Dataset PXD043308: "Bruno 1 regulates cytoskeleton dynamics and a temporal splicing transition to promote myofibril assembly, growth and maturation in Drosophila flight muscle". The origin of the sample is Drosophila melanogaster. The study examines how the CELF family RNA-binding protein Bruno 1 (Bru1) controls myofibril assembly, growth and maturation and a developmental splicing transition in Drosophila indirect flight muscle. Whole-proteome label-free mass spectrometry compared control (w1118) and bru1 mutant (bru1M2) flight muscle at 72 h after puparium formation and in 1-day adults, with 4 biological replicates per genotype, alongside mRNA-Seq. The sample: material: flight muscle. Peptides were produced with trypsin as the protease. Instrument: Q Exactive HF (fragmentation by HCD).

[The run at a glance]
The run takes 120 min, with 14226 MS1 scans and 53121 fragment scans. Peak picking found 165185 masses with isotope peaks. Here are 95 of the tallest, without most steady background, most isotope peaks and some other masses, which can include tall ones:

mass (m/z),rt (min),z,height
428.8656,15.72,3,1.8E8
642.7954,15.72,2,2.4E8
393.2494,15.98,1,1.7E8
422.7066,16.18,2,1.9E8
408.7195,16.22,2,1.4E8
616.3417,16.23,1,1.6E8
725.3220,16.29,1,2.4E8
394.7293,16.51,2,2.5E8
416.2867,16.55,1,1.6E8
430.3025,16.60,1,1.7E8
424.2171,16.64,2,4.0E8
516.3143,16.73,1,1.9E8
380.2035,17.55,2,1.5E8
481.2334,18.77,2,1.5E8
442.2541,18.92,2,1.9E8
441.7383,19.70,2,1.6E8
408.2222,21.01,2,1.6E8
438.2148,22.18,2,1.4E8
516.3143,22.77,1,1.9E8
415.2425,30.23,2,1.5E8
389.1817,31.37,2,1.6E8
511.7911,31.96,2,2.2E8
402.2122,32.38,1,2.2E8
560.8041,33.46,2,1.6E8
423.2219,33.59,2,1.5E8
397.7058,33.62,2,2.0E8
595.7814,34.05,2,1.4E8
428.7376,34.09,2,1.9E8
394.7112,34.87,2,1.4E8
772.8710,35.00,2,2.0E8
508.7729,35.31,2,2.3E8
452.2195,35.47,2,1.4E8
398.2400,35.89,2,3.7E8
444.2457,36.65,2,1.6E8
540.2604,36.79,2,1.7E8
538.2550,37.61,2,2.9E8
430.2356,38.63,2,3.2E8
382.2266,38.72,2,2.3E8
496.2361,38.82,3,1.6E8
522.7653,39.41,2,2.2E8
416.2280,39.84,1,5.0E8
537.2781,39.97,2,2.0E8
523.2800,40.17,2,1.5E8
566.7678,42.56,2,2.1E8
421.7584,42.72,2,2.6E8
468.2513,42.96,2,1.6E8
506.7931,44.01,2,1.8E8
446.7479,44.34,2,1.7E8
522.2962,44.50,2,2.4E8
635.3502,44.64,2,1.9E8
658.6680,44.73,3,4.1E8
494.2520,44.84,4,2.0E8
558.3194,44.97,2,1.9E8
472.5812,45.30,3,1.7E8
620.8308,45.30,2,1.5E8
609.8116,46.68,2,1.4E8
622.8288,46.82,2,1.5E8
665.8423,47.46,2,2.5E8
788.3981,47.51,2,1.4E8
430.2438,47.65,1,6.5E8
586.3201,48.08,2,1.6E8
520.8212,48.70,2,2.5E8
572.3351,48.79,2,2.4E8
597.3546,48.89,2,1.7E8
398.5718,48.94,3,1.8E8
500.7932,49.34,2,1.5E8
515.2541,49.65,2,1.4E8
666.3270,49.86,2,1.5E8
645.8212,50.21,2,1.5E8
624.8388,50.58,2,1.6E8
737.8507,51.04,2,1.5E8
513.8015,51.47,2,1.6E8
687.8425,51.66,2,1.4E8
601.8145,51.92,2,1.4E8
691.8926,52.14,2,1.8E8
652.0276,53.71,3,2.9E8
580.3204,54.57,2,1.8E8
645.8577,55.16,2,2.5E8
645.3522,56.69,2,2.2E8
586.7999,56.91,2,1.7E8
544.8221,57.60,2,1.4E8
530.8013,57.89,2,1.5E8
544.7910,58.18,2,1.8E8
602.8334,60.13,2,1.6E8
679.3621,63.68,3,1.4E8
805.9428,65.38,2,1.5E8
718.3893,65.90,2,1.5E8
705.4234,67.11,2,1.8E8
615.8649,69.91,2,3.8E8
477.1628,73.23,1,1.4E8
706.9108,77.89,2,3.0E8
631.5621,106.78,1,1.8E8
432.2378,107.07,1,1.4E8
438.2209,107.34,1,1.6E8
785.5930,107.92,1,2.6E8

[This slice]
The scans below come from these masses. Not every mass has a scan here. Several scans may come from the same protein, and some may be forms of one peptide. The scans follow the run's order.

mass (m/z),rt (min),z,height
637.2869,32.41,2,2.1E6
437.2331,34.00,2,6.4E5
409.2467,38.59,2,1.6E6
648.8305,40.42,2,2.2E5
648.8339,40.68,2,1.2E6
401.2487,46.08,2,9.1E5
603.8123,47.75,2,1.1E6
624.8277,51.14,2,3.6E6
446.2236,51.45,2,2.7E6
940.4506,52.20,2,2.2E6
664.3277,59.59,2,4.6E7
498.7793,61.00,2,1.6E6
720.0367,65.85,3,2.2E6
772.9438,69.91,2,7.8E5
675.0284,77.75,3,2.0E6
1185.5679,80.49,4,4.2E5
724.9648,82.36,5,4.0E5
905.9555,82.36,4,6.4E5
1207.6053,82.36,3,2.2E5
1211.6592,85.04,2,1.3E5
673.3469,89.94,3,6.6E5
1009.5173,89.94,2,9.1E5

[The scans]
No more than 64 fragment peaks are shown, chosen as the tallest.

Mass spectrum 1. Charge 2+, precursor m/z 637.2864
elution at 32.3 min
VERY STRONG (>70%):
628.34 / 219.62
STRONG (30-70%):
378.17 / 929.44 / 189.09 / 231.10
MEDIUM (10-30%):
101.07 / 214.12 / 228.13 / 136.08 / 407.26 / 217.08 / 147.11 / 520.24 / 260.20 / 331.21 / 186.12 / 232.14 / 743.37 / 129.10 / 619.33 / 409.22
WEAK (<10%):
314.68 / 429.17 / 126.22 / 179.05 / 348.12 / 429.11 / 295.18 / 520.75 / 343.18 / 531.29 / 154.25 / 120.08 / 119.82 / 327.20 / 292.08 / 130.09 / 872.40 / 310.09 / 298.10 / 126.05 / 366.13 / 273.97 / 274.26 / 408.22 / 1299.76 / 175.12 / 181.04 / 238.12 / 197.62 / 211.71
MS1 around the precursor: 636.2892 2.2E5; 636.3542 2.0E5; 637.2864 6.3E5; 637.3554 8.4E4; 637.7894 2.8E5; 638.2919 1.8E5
Assignments:
imm. Q	101.07
y1	175.12
a2	189.09
b2	217.08
y2	232.14
y6^2	314.68
y3	331.21
y10-H2O^2	520.24
y5	531.29
y6	628.34
y7	743.37
y9	929.44
Possible peptides:
  SEQGEDPAEVGR - almost certain, 99%

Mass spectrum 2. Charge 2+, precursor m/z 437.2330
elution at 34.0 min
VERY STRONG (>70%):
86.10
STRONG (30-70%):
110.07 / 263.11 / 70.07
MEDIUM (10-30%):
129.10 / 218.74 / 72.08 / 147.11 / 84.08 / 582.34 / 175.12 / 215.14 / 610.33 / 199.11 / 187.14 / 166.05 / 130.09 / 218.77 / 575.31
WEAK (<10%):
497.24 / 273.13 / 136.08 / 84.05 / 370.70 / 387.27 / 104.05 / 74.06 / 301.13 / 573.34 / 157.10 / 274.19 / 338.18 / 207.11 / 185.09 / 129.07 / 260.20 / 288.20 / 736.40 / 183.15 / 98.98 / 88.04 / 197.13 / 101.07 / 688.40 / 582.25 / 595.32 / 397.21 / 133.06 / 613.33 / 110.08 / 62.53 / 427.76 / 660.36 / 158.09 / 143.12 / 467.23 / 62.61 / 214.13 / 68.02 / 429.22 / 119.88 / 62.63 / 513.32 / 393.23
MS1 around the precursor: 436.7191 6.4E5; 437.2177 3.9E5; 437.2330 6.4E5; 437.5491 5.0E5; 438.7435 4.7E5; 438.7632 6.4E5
Assignments:
imm. V	72.08
imm. L/I	86.10
imm. D	88.04
imm. H	110.07
imm. Y	136.08
y1-NH3	158.09
y1	175.12
a2	273.13
y2	288.20
b2	301.13
y3	387.27
y5	573.34
y6	736.40
Possible peptides:
  HYADVLR - highly likely, 95%

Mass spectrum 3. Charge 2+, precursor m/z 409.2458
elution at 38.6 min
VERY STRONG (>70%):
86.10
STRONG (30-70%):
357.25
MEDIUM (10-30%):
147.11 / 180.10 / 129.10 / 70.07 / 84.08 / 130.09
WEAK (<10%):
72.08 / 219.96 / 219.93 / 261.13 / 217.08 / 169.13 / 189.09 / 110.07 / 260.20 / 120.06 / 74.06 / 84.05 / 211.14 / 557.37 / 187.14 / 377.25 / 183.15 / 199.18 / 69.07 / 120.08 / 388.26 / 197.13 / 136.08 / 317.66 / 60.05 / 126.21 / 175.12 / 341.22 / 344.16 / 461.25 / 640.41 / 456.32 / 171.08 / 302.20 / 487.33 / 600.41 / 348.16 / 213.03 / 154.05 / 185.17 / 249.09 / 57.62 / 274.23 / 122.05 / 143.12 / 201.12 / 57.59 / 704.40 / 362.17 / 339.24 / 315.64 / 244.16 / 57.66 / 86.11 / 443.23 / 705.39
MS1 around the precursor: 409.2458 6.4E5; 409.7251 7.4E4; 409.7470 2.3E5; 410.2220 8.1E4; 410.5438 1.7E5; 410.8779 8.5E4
Assignments:
imm. P	70.07
imm. V	72.08
imm. T	74.06
imm. K-NH3	84.08
imm. L/I	86.10
y1-H2O	129.10
y1-NH3	130.09
y1	147.11
int PL-CO	183.15
b2-CH4SO	197.13
int TV	201.12
int PL	211.14
int M[Oxidation]T	249.09
y2	260.20
b2	261.13
y3-H2O	339.24
b3-H2O	344.16
int M[Oxidation]TV	348.16
y3	357.25
b3	362.17
precursor-CH4SO^2	377.25
b4-H2O	443.23
y4	456.32
b4	461.25
y5	557.37
y6	704.40
Possible peptides:
  IM[Oxidation]TVPLK - almost certain, 99%

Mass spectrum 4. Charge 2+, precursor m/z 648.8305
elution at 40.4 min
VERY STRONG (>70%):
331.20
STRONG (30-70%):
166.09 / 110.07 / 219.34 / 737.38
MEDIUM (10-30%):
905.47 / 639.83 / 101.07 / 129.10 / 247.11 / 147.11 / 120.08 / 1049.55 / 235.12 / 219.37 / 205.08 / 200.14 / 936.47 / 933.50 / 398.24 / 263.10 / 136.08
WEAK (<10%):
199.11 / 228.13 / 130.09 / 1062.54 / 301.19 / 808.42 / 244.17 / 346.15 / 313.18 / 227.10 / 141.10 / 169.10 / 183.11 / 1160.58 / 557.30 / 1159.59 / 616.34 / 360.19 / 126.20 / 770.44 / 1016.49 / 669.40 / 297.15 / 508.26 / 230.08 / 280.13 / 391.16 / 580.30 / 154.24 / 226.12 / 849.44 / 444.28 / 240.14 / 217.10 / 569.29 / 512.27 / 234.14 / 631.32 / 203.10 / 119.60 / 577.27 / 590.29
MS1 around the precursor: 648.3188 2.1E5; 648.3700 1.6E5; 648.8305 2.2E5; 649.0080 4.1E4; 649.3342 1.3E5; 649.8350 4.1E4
Assignments:
imm. H	110.07
y1-H2O	129.10
y1-NH3	130.09
imm. Y	136.08
y1	147.11
b2	235.12
y2	244.17
y3	301.19
b3-H2O	346.15
y11^2	580.30
precursor-H2O^2	639.83
y7	669.40
y8	770.44
y9	933.50
y10	1062.54
y11	1159.59
y11 M+1	1160.58
Possible peptides:
  HPEYTGPTLGPK - almost certain, 99%
Looks chimeric with: FDQPAPAGTTYK, 2+, precursor 648.32. Ions: b2 263.10, b3 391.16, y4 512.27, y5 569.29, y7 737.38, y8 808.42, y9 905.47

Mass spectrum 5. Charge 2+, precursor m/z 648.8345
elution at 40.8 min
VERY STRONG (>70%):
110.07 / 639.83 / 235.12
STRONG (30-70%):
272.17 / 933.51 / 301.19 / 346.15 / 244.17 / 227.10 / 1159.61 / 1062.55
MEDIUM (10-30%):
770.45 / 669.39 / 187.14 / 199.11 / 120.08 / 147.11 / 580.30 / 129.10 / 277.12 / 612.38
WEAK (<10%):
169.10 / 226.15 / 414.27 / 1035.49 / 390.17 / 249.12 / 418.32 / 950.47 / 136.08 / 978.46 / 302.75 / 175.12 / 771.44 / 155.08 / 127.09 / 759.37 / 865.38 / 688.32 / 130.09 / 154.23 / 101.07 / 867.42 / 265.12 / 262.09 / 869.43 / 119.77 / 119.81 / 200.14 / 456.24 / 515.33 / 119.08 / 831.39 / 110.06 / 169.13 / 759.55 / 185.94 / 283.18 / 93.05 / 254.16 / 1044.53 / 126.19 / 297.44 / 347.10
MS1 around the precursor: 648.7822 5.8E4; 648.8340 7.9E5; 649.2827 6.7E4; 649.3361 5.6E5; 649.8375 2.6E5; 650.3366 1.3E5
Same precursor as scan 4 and at about the same time. Recurring here: scan 4's y2, y3, y7, y8, y9, y10, y11 and y11^2.
Assignments:
imm. H	110.07
int GP-CO	127.09
y1-H2O	129.10
y1-NH3	130.09
imm. Y	136.08
y1	147.11
int GP	155.08
int PT	199.11
y2-H2O	226.15
int PE	227.10
b2	235.12
y2	244.17
int YT	265.12
y3-H2O	283.18
y3	301.19
b3-H2O	346.15
int PEY	390.17
y4	414.27
y11^2	580.30
y6	612.38
precursor-H2O^2	639.83
y7	669.39
y8	770.45
b8-H2O	865.38
y9	933.51
b9-H2O	978.46
b10-H2O	1035.49
y10-H2O	1044.53
y10	1062.55
y11	1159.61
Possible peptides:
  HPEYTGPTLGPK - almost certain, 99%

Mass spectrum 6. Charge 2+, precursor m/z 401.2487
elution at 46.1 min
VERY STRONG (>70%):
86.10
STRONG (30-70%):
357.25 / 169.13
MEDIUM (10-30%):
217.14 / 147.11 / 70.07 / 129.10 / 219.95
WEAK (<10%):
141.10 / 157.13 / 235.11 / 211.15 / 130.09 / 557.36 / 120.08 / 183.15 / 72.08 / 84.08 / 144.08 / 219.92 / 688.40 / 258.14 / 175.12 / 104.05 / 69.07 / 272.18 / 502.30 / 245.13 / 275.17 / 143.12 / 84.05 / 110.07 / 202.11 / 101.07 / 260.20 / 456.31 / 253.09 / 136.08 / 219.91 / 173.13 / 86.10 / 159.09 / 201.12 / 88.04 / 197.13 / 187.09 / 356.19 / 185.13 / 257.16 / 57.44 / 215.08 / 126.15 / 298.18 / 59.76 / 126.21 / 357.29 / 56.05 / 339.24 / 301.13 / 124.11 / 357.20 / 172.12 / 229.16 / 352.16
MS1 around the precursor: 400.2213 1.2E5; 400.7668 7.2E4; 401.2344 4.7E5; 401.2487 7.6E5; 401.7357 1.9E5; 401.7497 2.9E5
Relative to scan 3, the neutral mass is about 15.99 Da lighter. The peaks in common include scan 3's y1, y2, y3, y4 and y5. Moved by the same mass: that scan's b2 to 245.13, y6 to 688.40.
Assignments:
imm. P	70.07
imm. V	72.08
imm. K-NH3	84.08
imm. L/I	86.10
imm. M	104.05
y1-H2O	129.10
y1-NH3	130.09
y1	147.11
int VP-CO	169.13
int TV-CO	173.13
int PL-CO	183.15
int VP	197.13
int TV	201.12
int PL	211.15
a2	217.14
b2	245.13
y2	260.20
int TVP	298.18
y3-H2O	339.24
y3	357.25
y4	456.31
y5	557.36
y6	688.40
Possible peptides:
  IMTVPLK - almost certain, 99%

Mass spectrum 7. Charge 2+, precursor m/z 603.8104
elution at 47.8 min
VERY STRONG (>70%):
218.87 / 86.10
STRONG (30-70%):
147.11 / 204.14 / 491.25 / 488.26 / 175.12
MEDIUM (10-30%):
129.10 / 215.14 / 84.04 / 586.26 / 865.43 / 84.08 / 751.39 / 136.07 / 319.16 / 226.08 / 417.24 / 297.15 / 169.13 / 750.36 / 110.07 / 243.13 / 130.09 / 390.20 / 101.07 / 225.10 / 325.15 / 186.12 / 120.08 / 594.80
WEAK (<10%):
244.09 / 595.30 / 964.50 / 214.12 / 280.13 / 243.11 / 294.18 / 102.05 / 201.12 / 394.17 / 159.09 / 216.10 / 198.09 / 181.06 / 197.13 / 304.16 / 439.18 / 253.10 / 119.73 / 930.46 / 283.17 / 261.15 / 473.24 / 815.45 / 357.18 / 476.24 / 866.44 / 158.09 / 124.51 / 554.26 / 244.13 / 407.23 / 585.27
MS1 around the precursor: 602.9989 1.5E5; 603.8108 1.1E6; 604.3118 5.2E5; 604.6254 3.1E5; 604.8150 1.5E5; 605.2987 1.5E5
Assignments:
imm. Q-NH3	84.04
imm. K-NH3	84.08
imm. L/I	86.10
a1	101.07
imm. F	120.08
y1-H2O	129.10
y1-NH3	130.09
y1	147.11
y2-H2O	186.12
int LT-H2O	197.13
y2	204.14
int NV	214.12
int LT	215.14
b2-H2O	225.10
b2-NH3	226.08
b2	243.11
int ADG	244.09
y3	319.16
b3-NH3	325.15
y4	390.20
b4-NH3	439.18
y5-H2O	473.24
y5	491.25
b5-H2O	585.27
b5-NH3	586.26
precursor-H2O^2	594.80
precursor-NH3^2	595.30
y7	751.39
y8	865.43
y9	964.50
Possible peptides:
  QNVNFLTADGK - almost certain, 99%

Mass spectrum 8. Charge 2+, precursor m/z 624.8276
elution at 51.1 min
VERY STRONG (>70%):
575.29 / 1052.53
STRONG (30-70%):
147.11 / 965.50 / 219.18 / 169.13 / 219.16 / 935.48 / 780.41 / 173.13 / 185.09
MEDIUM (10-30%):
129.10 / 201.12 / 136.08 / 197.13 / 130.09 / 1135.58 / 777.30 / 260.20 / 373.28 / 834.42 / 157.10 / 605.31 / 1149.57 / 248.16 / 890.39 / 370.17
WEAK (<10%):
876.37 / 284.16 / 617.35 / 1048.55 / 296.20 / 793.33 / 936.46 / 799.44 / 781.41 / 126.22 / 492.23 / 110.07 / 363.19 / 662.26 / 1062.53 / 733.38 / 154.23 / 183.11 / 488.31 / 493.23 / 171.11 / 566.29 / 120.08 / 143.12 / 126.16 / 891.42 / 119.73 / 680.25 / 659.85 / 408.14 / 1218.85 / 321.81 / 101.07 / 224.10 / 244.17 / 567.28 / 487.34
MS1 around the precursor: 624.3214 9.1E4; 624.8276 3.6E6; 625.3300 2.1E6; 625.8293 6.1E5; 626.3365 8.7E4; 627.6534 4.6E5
Assignments:
imm. Q	101.07
y1-H2O	129.10
y1-NH3	130.09
imm. Y	136.08
y1	147.11
int PS-CO	157.10
a2	169.13
int PS	185.09
b2	197.13
y2	260.20
b3	284.16
int PSGQ	370.17
y3	373.28
int YED	408.14
y4	488.31
y10-H2O^2	566.29
y10^2	575.29
y5	617.35
y6	780.41
b8	876.37
y8	965.50
y9	1052.53
y10	1149.57
Possible peptides:
  VPSGQYEDILK - almost certain, 99%
Looks chimeric with: ISLTTQLEDTK, 2+, precursor 624.84. Ions: b2 201.12, y2 248.16, y3 363.19, y4 492.23, y5 605.31, y6 733.38, y7 834.42, y9 1048.55

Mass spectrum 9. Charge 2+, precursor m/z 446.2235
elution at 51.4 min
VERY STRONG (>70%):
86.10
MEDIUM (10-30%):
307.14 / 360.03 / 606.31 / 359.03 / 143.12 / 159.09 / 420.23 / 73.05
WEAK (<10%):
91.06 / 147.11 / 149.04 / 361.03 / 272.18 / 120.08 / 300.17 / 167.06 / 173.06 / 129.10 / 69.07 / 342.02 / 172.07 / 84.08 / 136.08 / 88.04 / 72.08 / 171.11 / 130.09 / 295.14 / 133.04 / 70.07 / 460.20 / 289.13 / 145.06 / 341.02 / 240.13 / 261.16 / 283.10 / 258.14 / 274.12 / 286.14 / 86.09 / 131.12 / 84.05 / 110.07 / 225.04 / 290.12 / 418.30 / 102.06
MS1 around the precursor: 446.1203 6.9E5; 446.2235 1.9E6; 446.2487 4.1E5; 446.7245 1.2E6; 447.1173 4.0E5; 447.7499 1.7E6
Assignments:
imm. K-NH3	84.08
imm. L/I	86.10
a1	88.04
y1-H2O	129.10
y1-NH3	130.09
imm. C(cam)	133.04
int GI-CO	143.12
a2	145.06
y1	147.11
imm. W	159.09
int GI	171.11
b2	173.06
a3	258.14
int IW-CO	272.18
int LC[Carbamidomethyl]	274.12
b3	286.14
y2-H2O	289.13
y2-NH3	290.12
y4-NH3^2	295.14
int IW	300.17
y2	307.14
y3	420.23
int WLC[Carbamidomethyl]	460.20
y4	606.31
Possible peptides:
  DGIWLC[Carbamidomethyl]K - almost certain, 99%

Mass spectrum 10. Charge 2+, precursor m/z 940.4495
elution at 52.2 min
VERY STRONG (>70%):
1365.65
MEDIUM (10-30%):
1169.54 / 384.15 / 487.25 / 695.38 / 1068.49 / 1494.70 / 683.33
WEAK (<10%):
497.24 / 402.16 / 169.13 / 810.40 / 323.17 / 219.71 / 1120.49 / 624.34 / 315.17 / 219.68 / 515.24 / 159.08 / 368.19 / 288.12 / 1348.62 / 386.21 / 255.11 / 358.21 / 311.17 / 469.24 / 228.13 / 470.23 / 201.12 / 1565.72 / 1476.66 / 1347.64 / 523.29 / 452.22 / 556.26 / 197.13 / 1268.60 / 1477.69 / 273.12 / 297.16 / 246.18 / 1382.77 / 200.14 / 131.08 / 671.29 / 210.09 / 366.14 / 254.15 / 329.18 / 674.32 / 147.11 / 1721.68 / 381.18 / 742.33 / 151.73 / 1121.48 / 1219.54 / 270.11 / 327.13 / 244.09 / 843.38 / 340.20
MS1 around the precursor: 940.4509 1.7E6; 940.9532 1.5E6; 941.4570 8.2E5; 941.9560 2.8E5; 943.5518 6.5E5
Assignments:
int SA-CO	131.08
y1	147.11
int SA	159.08
int PV-CO	169.13
int PV	197.13
a3	200.14
int IS	201.12
b3	228.13
y2	246.18
int SAE-H2O	270.11
int SAE	288.12
b4-H2O	297.16
b4	315.17
int GISA	329.18
b5-H2O	368.19
b5	386.21
int DATN	402.16
a6	487.25
b6-H2O	497.24
b6	515.24
y4	523.29
int PVTEE	556.26
y5	624.34
int PVTEED	671.29
y12-H2O^2	674.32
y12^2	683.33
y6	695.38
y7	810.40
y9	1068.49
y10	1169.54
y11	1268.60
y12-H2O	1347.64
y12-NH3	1348.62
y12	1365.65
y13-H2O	1476.66
y13-NH3	1477.69
y13	1494.70
y14	1565.72
Possible peptides:
  GGISAEPVTEEDATNYVK - almost certain, 99%

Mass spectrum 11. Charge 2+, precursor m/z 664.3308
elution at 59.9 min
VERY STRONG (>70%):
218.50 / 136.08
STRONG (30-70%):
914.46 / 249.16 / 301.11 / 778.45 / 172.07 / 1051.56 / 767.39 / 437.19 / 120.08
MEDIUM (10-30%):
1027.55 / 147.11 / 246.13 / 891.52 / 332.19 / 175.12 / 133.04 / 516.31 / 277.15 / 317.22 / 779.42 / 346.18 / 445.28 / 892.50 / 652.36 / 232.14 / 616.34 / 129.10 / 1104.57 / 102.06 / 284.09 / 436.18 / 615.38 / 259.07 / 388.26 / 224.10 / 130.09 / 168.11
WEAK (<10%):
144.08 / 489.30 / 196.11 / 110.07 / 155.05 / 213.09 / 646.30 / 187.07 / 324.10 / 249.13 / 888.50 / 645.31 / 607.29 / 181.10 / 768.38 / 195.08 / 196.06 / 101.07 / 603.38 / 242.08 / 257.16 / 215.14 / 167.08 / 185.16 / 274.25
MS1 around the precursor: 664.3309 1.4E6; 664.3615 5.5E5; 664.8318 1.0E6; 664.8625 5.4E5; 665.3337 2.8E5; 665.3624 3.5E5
Assignments:
imm. E	102.06
imm. F	120.08
y1-H2O	129.10
y1-NH3	130.09
imm. Y	136.08
a2	144.08
y1	147.11
b2-NH3	155.05
b2	172.07
b3-NH3	284.09
b3	301.11
y3	317.22
y4	388.26
y5	489.30
y6	652.36
y7	767.39
y8	914.46
y9	1027.55
Possible peptides:
  NGELFDYTAGLK - almost certain, 99%
Looks chimeric with: LYC[Carbamidomethyl]IYVAIGQK, 2+, precursor 664.36. Ions: b2 277.15, y3 332.19, b3 437.19, y4 445.28, y5 516.31, y6 615.38, y7 778.45, y9 1051.56

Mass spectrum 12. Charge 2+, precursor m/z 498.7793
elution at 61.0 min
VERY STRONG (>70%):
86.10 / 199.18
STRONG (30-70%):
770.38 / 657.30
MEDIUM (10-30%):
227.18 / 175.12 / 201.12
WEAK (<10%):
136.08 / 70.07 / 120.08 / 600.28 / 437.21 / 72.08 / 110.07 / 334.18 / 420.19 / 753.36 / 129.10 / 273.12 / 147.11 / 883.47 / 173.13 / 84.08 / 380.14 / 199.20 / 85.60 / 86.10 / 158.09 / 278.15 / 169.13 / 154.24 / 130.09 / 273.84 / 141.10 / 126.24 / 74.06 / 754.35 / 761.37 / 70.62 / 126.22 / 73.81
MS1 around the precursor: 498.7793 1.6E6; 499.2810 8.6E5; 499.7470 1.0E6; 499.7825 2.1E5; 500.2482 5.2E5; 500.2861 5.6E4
Assignments:
imm. L/I	86.10
imm. F	120.08
imm. Y	136.08
y1-NH3	158.09
y1	175.12
a2	199.18
b2	227.18
y2-NH3	273.12
int LGY	334.18
y3-NH3	420.19
y3	437.21
y4	600.28
y5	657.30
y6-NH3	753.36
y6	770.38
y7	883.47
Possible peptides:
  LILGYFDR - almost certain, 99%

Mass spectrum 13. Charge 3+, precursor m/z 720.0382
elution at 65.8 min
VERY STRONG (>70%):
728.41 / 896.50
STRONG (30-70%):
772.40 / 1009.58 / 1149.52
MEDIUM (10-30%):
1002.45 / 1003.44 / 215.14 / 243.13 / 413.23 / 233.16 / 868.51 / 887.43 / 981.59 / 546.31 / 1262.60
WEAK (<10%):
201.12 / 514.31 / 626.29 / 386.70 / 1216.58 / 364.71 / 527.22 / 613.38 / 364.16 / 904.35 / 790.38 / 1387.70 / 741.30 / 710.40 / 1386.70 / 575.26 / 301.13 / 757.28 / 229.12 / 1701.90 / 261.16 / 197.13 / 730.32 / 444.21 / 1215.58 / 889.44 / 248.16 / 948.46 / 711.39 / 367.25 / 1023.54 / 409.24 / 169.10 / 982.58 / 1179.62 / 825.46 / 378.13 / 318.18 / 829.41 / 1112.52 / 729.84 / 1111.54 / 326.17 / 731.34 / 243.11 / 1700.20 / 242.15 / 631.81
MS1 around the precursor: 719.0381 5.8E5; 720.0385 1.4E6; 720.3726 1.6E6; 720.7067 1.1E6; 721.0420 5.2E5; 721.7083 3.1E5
Assignments:
int PA	169.10
int LF-CO	233.16
int LF	261.16
int HY	301.13
int PEH	364.16
b6^2	364.71
b3	367.25
int FDD	378.13
y6^2	386.70
y3	409.24
b7^2	413.23
y7^2	444.21
b4	514.31
int PEHY	527.22
y4	546.31
y9^2	575.26
b5	613.38
int PEHYV	626.29
y10^2	631.81
b6-H2O	710.40
b6-NH3	711.39
b6	728.41
y6	772.40
b7	825.46
a8	868.51
y7	887.43
b8	896.50
b16-NH3^2	948.46
a9	981.59
y8	1002.45
b9	1009.58
y9	1149.52
y10	1262.60
b12	1386.70
b12 M+1	1387.70
Possible peptides:
  RPLFVDPALFDDPEHYVK - almost certain, 99%

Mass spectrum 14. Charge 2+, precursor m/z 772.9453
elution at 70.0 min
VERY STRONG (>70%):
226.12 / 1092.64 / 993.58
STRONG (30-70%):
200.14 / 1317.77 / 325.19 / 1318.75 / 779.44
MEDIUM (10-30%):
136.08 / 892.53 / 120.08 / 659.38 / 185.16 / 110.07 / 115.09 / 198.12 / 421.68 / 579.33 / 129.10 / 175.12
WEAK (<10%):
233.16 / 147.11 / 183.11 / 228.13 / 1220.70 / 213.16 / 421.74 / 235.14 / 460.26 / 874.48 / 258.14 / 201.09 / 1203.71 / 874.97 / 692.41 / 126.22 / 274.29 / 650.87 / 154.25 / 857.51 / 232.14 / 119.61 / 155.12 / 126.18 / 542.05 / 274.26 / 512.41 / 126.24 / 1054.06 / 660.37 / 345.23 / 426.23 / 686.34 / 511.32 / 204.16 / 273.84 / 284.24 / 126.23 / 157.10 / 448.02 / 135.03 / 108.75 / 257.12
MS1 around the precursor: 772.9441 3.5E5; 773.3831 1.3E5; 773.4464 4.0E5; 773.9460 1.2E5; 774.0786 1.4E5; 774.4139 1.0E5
Assignments:
imm. Y	136.08
y1	175.12
int PQ-CO	198.12
a2	200.14
int PQ	226.12
b2	228.13
y2	232.14
b3	325.19
y3	345.23
y5	579.33
y12-NH3^2	650.87
y12^2	659.38
y6	692.41
y7	779.44
y8	892.53
y9	993.58
y10	1092.64
y11	1220.70
y12	1317.77
Possible peptides:
  NIPQVTLSLYALGR - almost certain, 99%

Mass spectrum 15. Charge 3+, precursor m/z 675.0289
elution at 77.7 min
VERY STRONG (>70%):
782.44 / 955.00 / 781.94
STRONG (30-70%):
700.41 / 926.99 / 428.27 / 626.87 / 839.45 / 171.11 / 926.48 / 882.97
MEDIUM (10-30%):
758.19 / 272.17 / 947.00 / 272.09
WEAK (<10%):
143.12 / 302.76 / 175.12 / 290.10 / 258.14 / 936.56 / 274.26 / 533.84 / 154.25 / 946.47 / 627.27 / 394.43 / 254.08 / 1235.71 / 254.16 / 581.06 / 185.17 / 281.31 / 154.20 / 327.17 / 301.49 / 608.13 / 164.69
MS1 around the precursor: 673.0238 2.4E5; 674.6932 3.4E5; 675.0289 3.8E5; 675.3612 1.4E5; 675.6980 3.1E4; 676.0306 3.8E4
Assignments:
a2	143.12
b2	171.11
y1	175.12
y2-H2O	254.16
b3	258.14
int SSD-H2O	272.09
y2	272.17
int SSD	290.10
b4-H2O	327.17
y3	428.27
y9^2	533.84
y11^2	626.87
y12^2	700.41
y13^2	781.94
y13^2 M+1	782.44
y14^2	839.45
y15^2	882.97
y16^2	926.48
y16^2 M+1	926.99
y8-NH3	936.56
y17-NH3^2	946.47
y17^2	955.00
y11-NH3	1235.71
Possible peptides:
  LGSSDYFGEIALLLDRPR via the M+1 peak - almost certain, 99%

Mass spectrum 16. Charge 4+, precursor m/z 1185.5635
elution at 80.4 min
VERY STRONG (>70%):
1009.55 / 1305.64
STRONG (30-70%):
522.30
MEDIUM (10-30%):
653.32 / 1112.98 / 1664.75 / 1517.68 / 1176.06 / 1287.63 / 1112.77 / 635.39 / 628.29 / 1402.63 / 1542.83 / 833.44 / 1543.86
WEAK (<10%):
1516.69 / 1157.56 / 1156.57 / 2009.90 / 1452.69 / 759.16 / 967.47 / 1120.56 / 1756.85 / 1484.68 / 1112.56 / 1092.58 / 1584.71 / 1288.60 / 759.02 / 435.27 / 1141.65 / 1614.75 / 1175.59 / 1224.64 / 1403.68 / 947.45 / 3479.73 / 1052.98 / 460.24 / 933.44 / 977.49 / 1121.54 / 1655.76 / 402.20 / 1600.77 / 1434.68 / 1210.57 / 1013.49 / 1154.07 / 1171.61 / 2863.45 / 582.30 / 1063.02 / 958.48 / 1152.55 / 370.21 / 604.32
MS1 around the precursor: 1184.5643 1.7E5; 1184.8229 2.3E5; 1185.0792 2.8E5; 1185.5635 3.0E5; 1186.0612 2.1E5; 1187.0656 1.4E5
Assignments: none made
Possible peptides: none found

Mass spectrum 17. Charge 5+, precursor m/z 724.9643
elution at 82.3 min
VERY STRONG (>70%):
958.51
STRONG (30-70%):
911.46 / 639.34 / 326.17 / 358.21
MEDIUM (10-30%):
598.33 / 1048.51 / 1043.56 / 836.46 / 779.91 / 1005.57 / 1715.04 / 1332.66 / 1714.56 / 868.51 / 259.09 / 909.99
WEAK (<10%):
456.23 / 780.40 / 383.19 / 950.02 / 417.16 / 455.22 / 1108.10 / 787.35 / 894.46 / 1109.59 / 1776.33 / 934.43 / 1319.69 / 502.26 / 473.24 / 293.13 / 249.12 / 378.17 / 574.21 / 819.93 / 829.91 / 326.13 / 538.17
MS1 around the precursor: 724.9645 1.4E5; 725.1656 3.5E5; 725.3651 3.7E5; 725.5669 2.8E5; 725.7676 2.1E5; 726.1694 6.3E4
Assignments:
int TF	249.12
int EE	259.09
b3-H2O	326.17
int LPF	358.21
int TFE	378.17
y8^2	456.23
b4-H2O	473.24
y5	598.33
y16^3	639.34
y13^2	779.91
b7-H2O	787.35
y14^2	836.46
y15^2	909.99
y8	911.46
b8	934.43
y16^2	958.51
y18^2	1043.56
y9	1048.51
y19^2	1108.10
y11	1332.66
Possible peptides:
  EITFENAEELTEEGLPFLILFHHPTDHNSIK - highly likely, 90%

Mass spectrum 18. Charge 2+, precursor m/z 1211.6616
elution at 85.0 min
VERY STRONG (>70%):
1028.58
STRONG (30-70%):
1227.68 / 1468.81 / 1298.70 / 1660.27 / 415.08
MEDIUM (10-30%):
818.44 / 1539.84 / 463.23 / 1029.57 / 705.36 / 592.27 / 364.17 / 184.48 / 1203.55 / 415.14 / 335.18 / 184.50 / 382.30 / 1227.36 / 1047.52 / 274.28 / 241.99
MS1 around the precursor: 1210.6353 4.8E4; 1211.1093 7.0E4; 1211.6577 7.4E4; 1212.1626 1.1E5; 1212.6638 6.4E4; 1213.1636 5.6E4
Assignments:
y3	335.18
b3-H2O	364.17
y4	463.23
y5	592.27
y6	705.36
y7	818.44
y9	1028.58
y11	1227.68
y12	1298.70
y14	1468.81
y15	1539.84
Possible peptides:
  FFSLSTSLAGLAAQPILLEQGMK - highly likely, 90%

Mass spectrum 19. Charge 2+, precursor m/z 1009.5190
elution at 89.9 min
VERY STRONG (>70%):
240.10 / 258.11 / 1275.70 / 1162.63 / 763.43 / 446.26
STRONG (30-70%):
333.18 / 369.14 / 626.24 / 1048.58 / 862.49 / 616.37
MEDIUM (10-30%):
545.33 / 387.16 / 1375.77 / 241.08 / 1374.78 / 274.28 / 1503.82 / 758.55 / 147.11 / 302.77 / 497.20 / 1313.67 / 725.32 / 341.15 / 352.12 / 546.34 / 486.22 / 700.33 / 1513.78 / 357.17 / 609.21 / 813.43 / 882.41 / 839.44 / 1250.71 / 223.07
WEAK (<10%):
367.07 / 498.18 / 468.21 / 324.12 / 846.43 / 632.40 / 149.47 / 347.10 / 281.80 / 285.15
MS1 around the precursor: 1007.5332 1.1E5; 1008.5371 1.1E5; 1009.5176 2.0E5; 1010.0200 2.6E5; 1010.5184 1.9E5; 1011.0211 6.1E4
Assignments:
y1	147.11
b2-H2O	240.10
b2-NH3	241.08
b2	258.11
y3	333.18
int QEV	357.17
b3-H2O	369.14
b3	387.16
y4	446.26
int EQEV	486.22
b4-H2O	497.20
b4-NH3	498.18
y5	545.33
y6	616.37
b5-H2O	626.24
b6-H2O	725.32
y7	763.43
y8	862.49
y9	1048.58
y10	1162.63
y11	1275.70
y12	1374.78
y12 M+1	1375.77
y13	1503.82
Possible peptides:
  EQEQEVLNWVFAVIGEK - almost certain, 99%

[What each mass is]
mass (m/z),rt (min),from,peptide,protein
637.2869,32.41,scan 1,SEQGEDPAEVGR,Pka-R1-RO
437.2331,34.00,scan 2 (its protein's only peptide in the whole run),HYADVLR,KFase (rests on one peptide)
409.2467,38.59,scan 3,IM[Oxidation]TVPLK,LD08826p (Q7JW07)
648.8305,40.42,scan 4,HPEYTGPTLGPK,GH21596p (Q9I7J0)
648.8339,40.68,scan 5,HPEYTGPTLGPK,GH21596p (Q9I7J0)
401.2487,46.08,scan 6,IMTVPLK,LD08826p (Q7JW07)
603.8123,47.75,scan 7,QNVNFLTADGK,ERp44
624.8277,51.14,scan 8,VPSGQYEDILK,GH21596p (Q9I7J0)
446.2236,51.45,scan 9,DGIWLC[Carbamidomethyl]K,GH21596p (Q9I7J0)
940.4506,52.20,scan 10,GGISAEPVTEEDATNYVK,Pka-R1-RO
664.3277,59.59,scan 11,NGELFDYTAGLK,LD08826p (Q7JW07)
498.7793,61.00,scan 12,LILGYFDR,ERp44
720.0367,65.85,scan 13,RPLFVDPALFDDPEHYVK,Tmem70
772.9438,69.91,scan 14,NIPQVTLSLYALGR,GH21596p (Q9I7J0)
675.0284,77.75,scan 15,LGSSDYFGEIALLLDRPR via the M+1 peak,Pka-R1-RO
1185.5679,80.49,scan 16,not assigned,-
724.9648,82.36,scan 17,EITFENAEELTEEGLPFLILFHHPTDHNSIK,ERp44
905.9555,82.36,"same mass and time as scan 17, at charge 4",EITFENAEELTEEGLPFLILFHHPTDHNSIK,ERp44
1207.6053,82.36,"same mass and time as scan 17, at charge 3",EITFENAEELTEEGLPFLILFHHPTDHNSIK,ERp44
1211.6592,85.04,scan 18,FFSLSTSLAGLAAQPILLEQGMK,Tmem70
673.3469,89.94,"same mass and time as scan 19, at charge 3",EQEQEVLNWVFAVIGEK,GH21596p (Q9I7J0)
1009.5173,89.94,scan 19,EQEQEVLNWVFAVIGEK,GH21596p (Q9I7J0)

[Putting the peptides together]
- Scans 1, 10 and 15: 3 peptides of IP04211p (Pka-R1-RO, C9QP41). These scans cover residues 203-220 and 412-441 of its 487 residues.
- Scans 3, 6 and 11: 2 peptides of LD08826p (Dmel\CG12935, Q7JW07). These scans cover residues 175-181 and 217-228 of its 231 residues.
- Scans 4, 5, 8, 9, 14 and 19: 5 peptides of GH21596p (Dmel\CG5023, Q9I7J0). These scans cover residues 7-41, 95-108 and 113-124 of its 169 residues.
- Scans 7, 12 and 17: 3 peptides of Endoplasmic reticulum protein 44, isoform A (ERp44, Q95TL8). These scans cover residues 166-173, 254-284 and 299-309 of its 412 residues.
- Scans 13 and 18: 2 peptides of Transmembrane protein 70 homolog, mitochondrial (Tmem70, Q95SS8). These scans cover residues 86-108 and 191-208 of its 236 residues.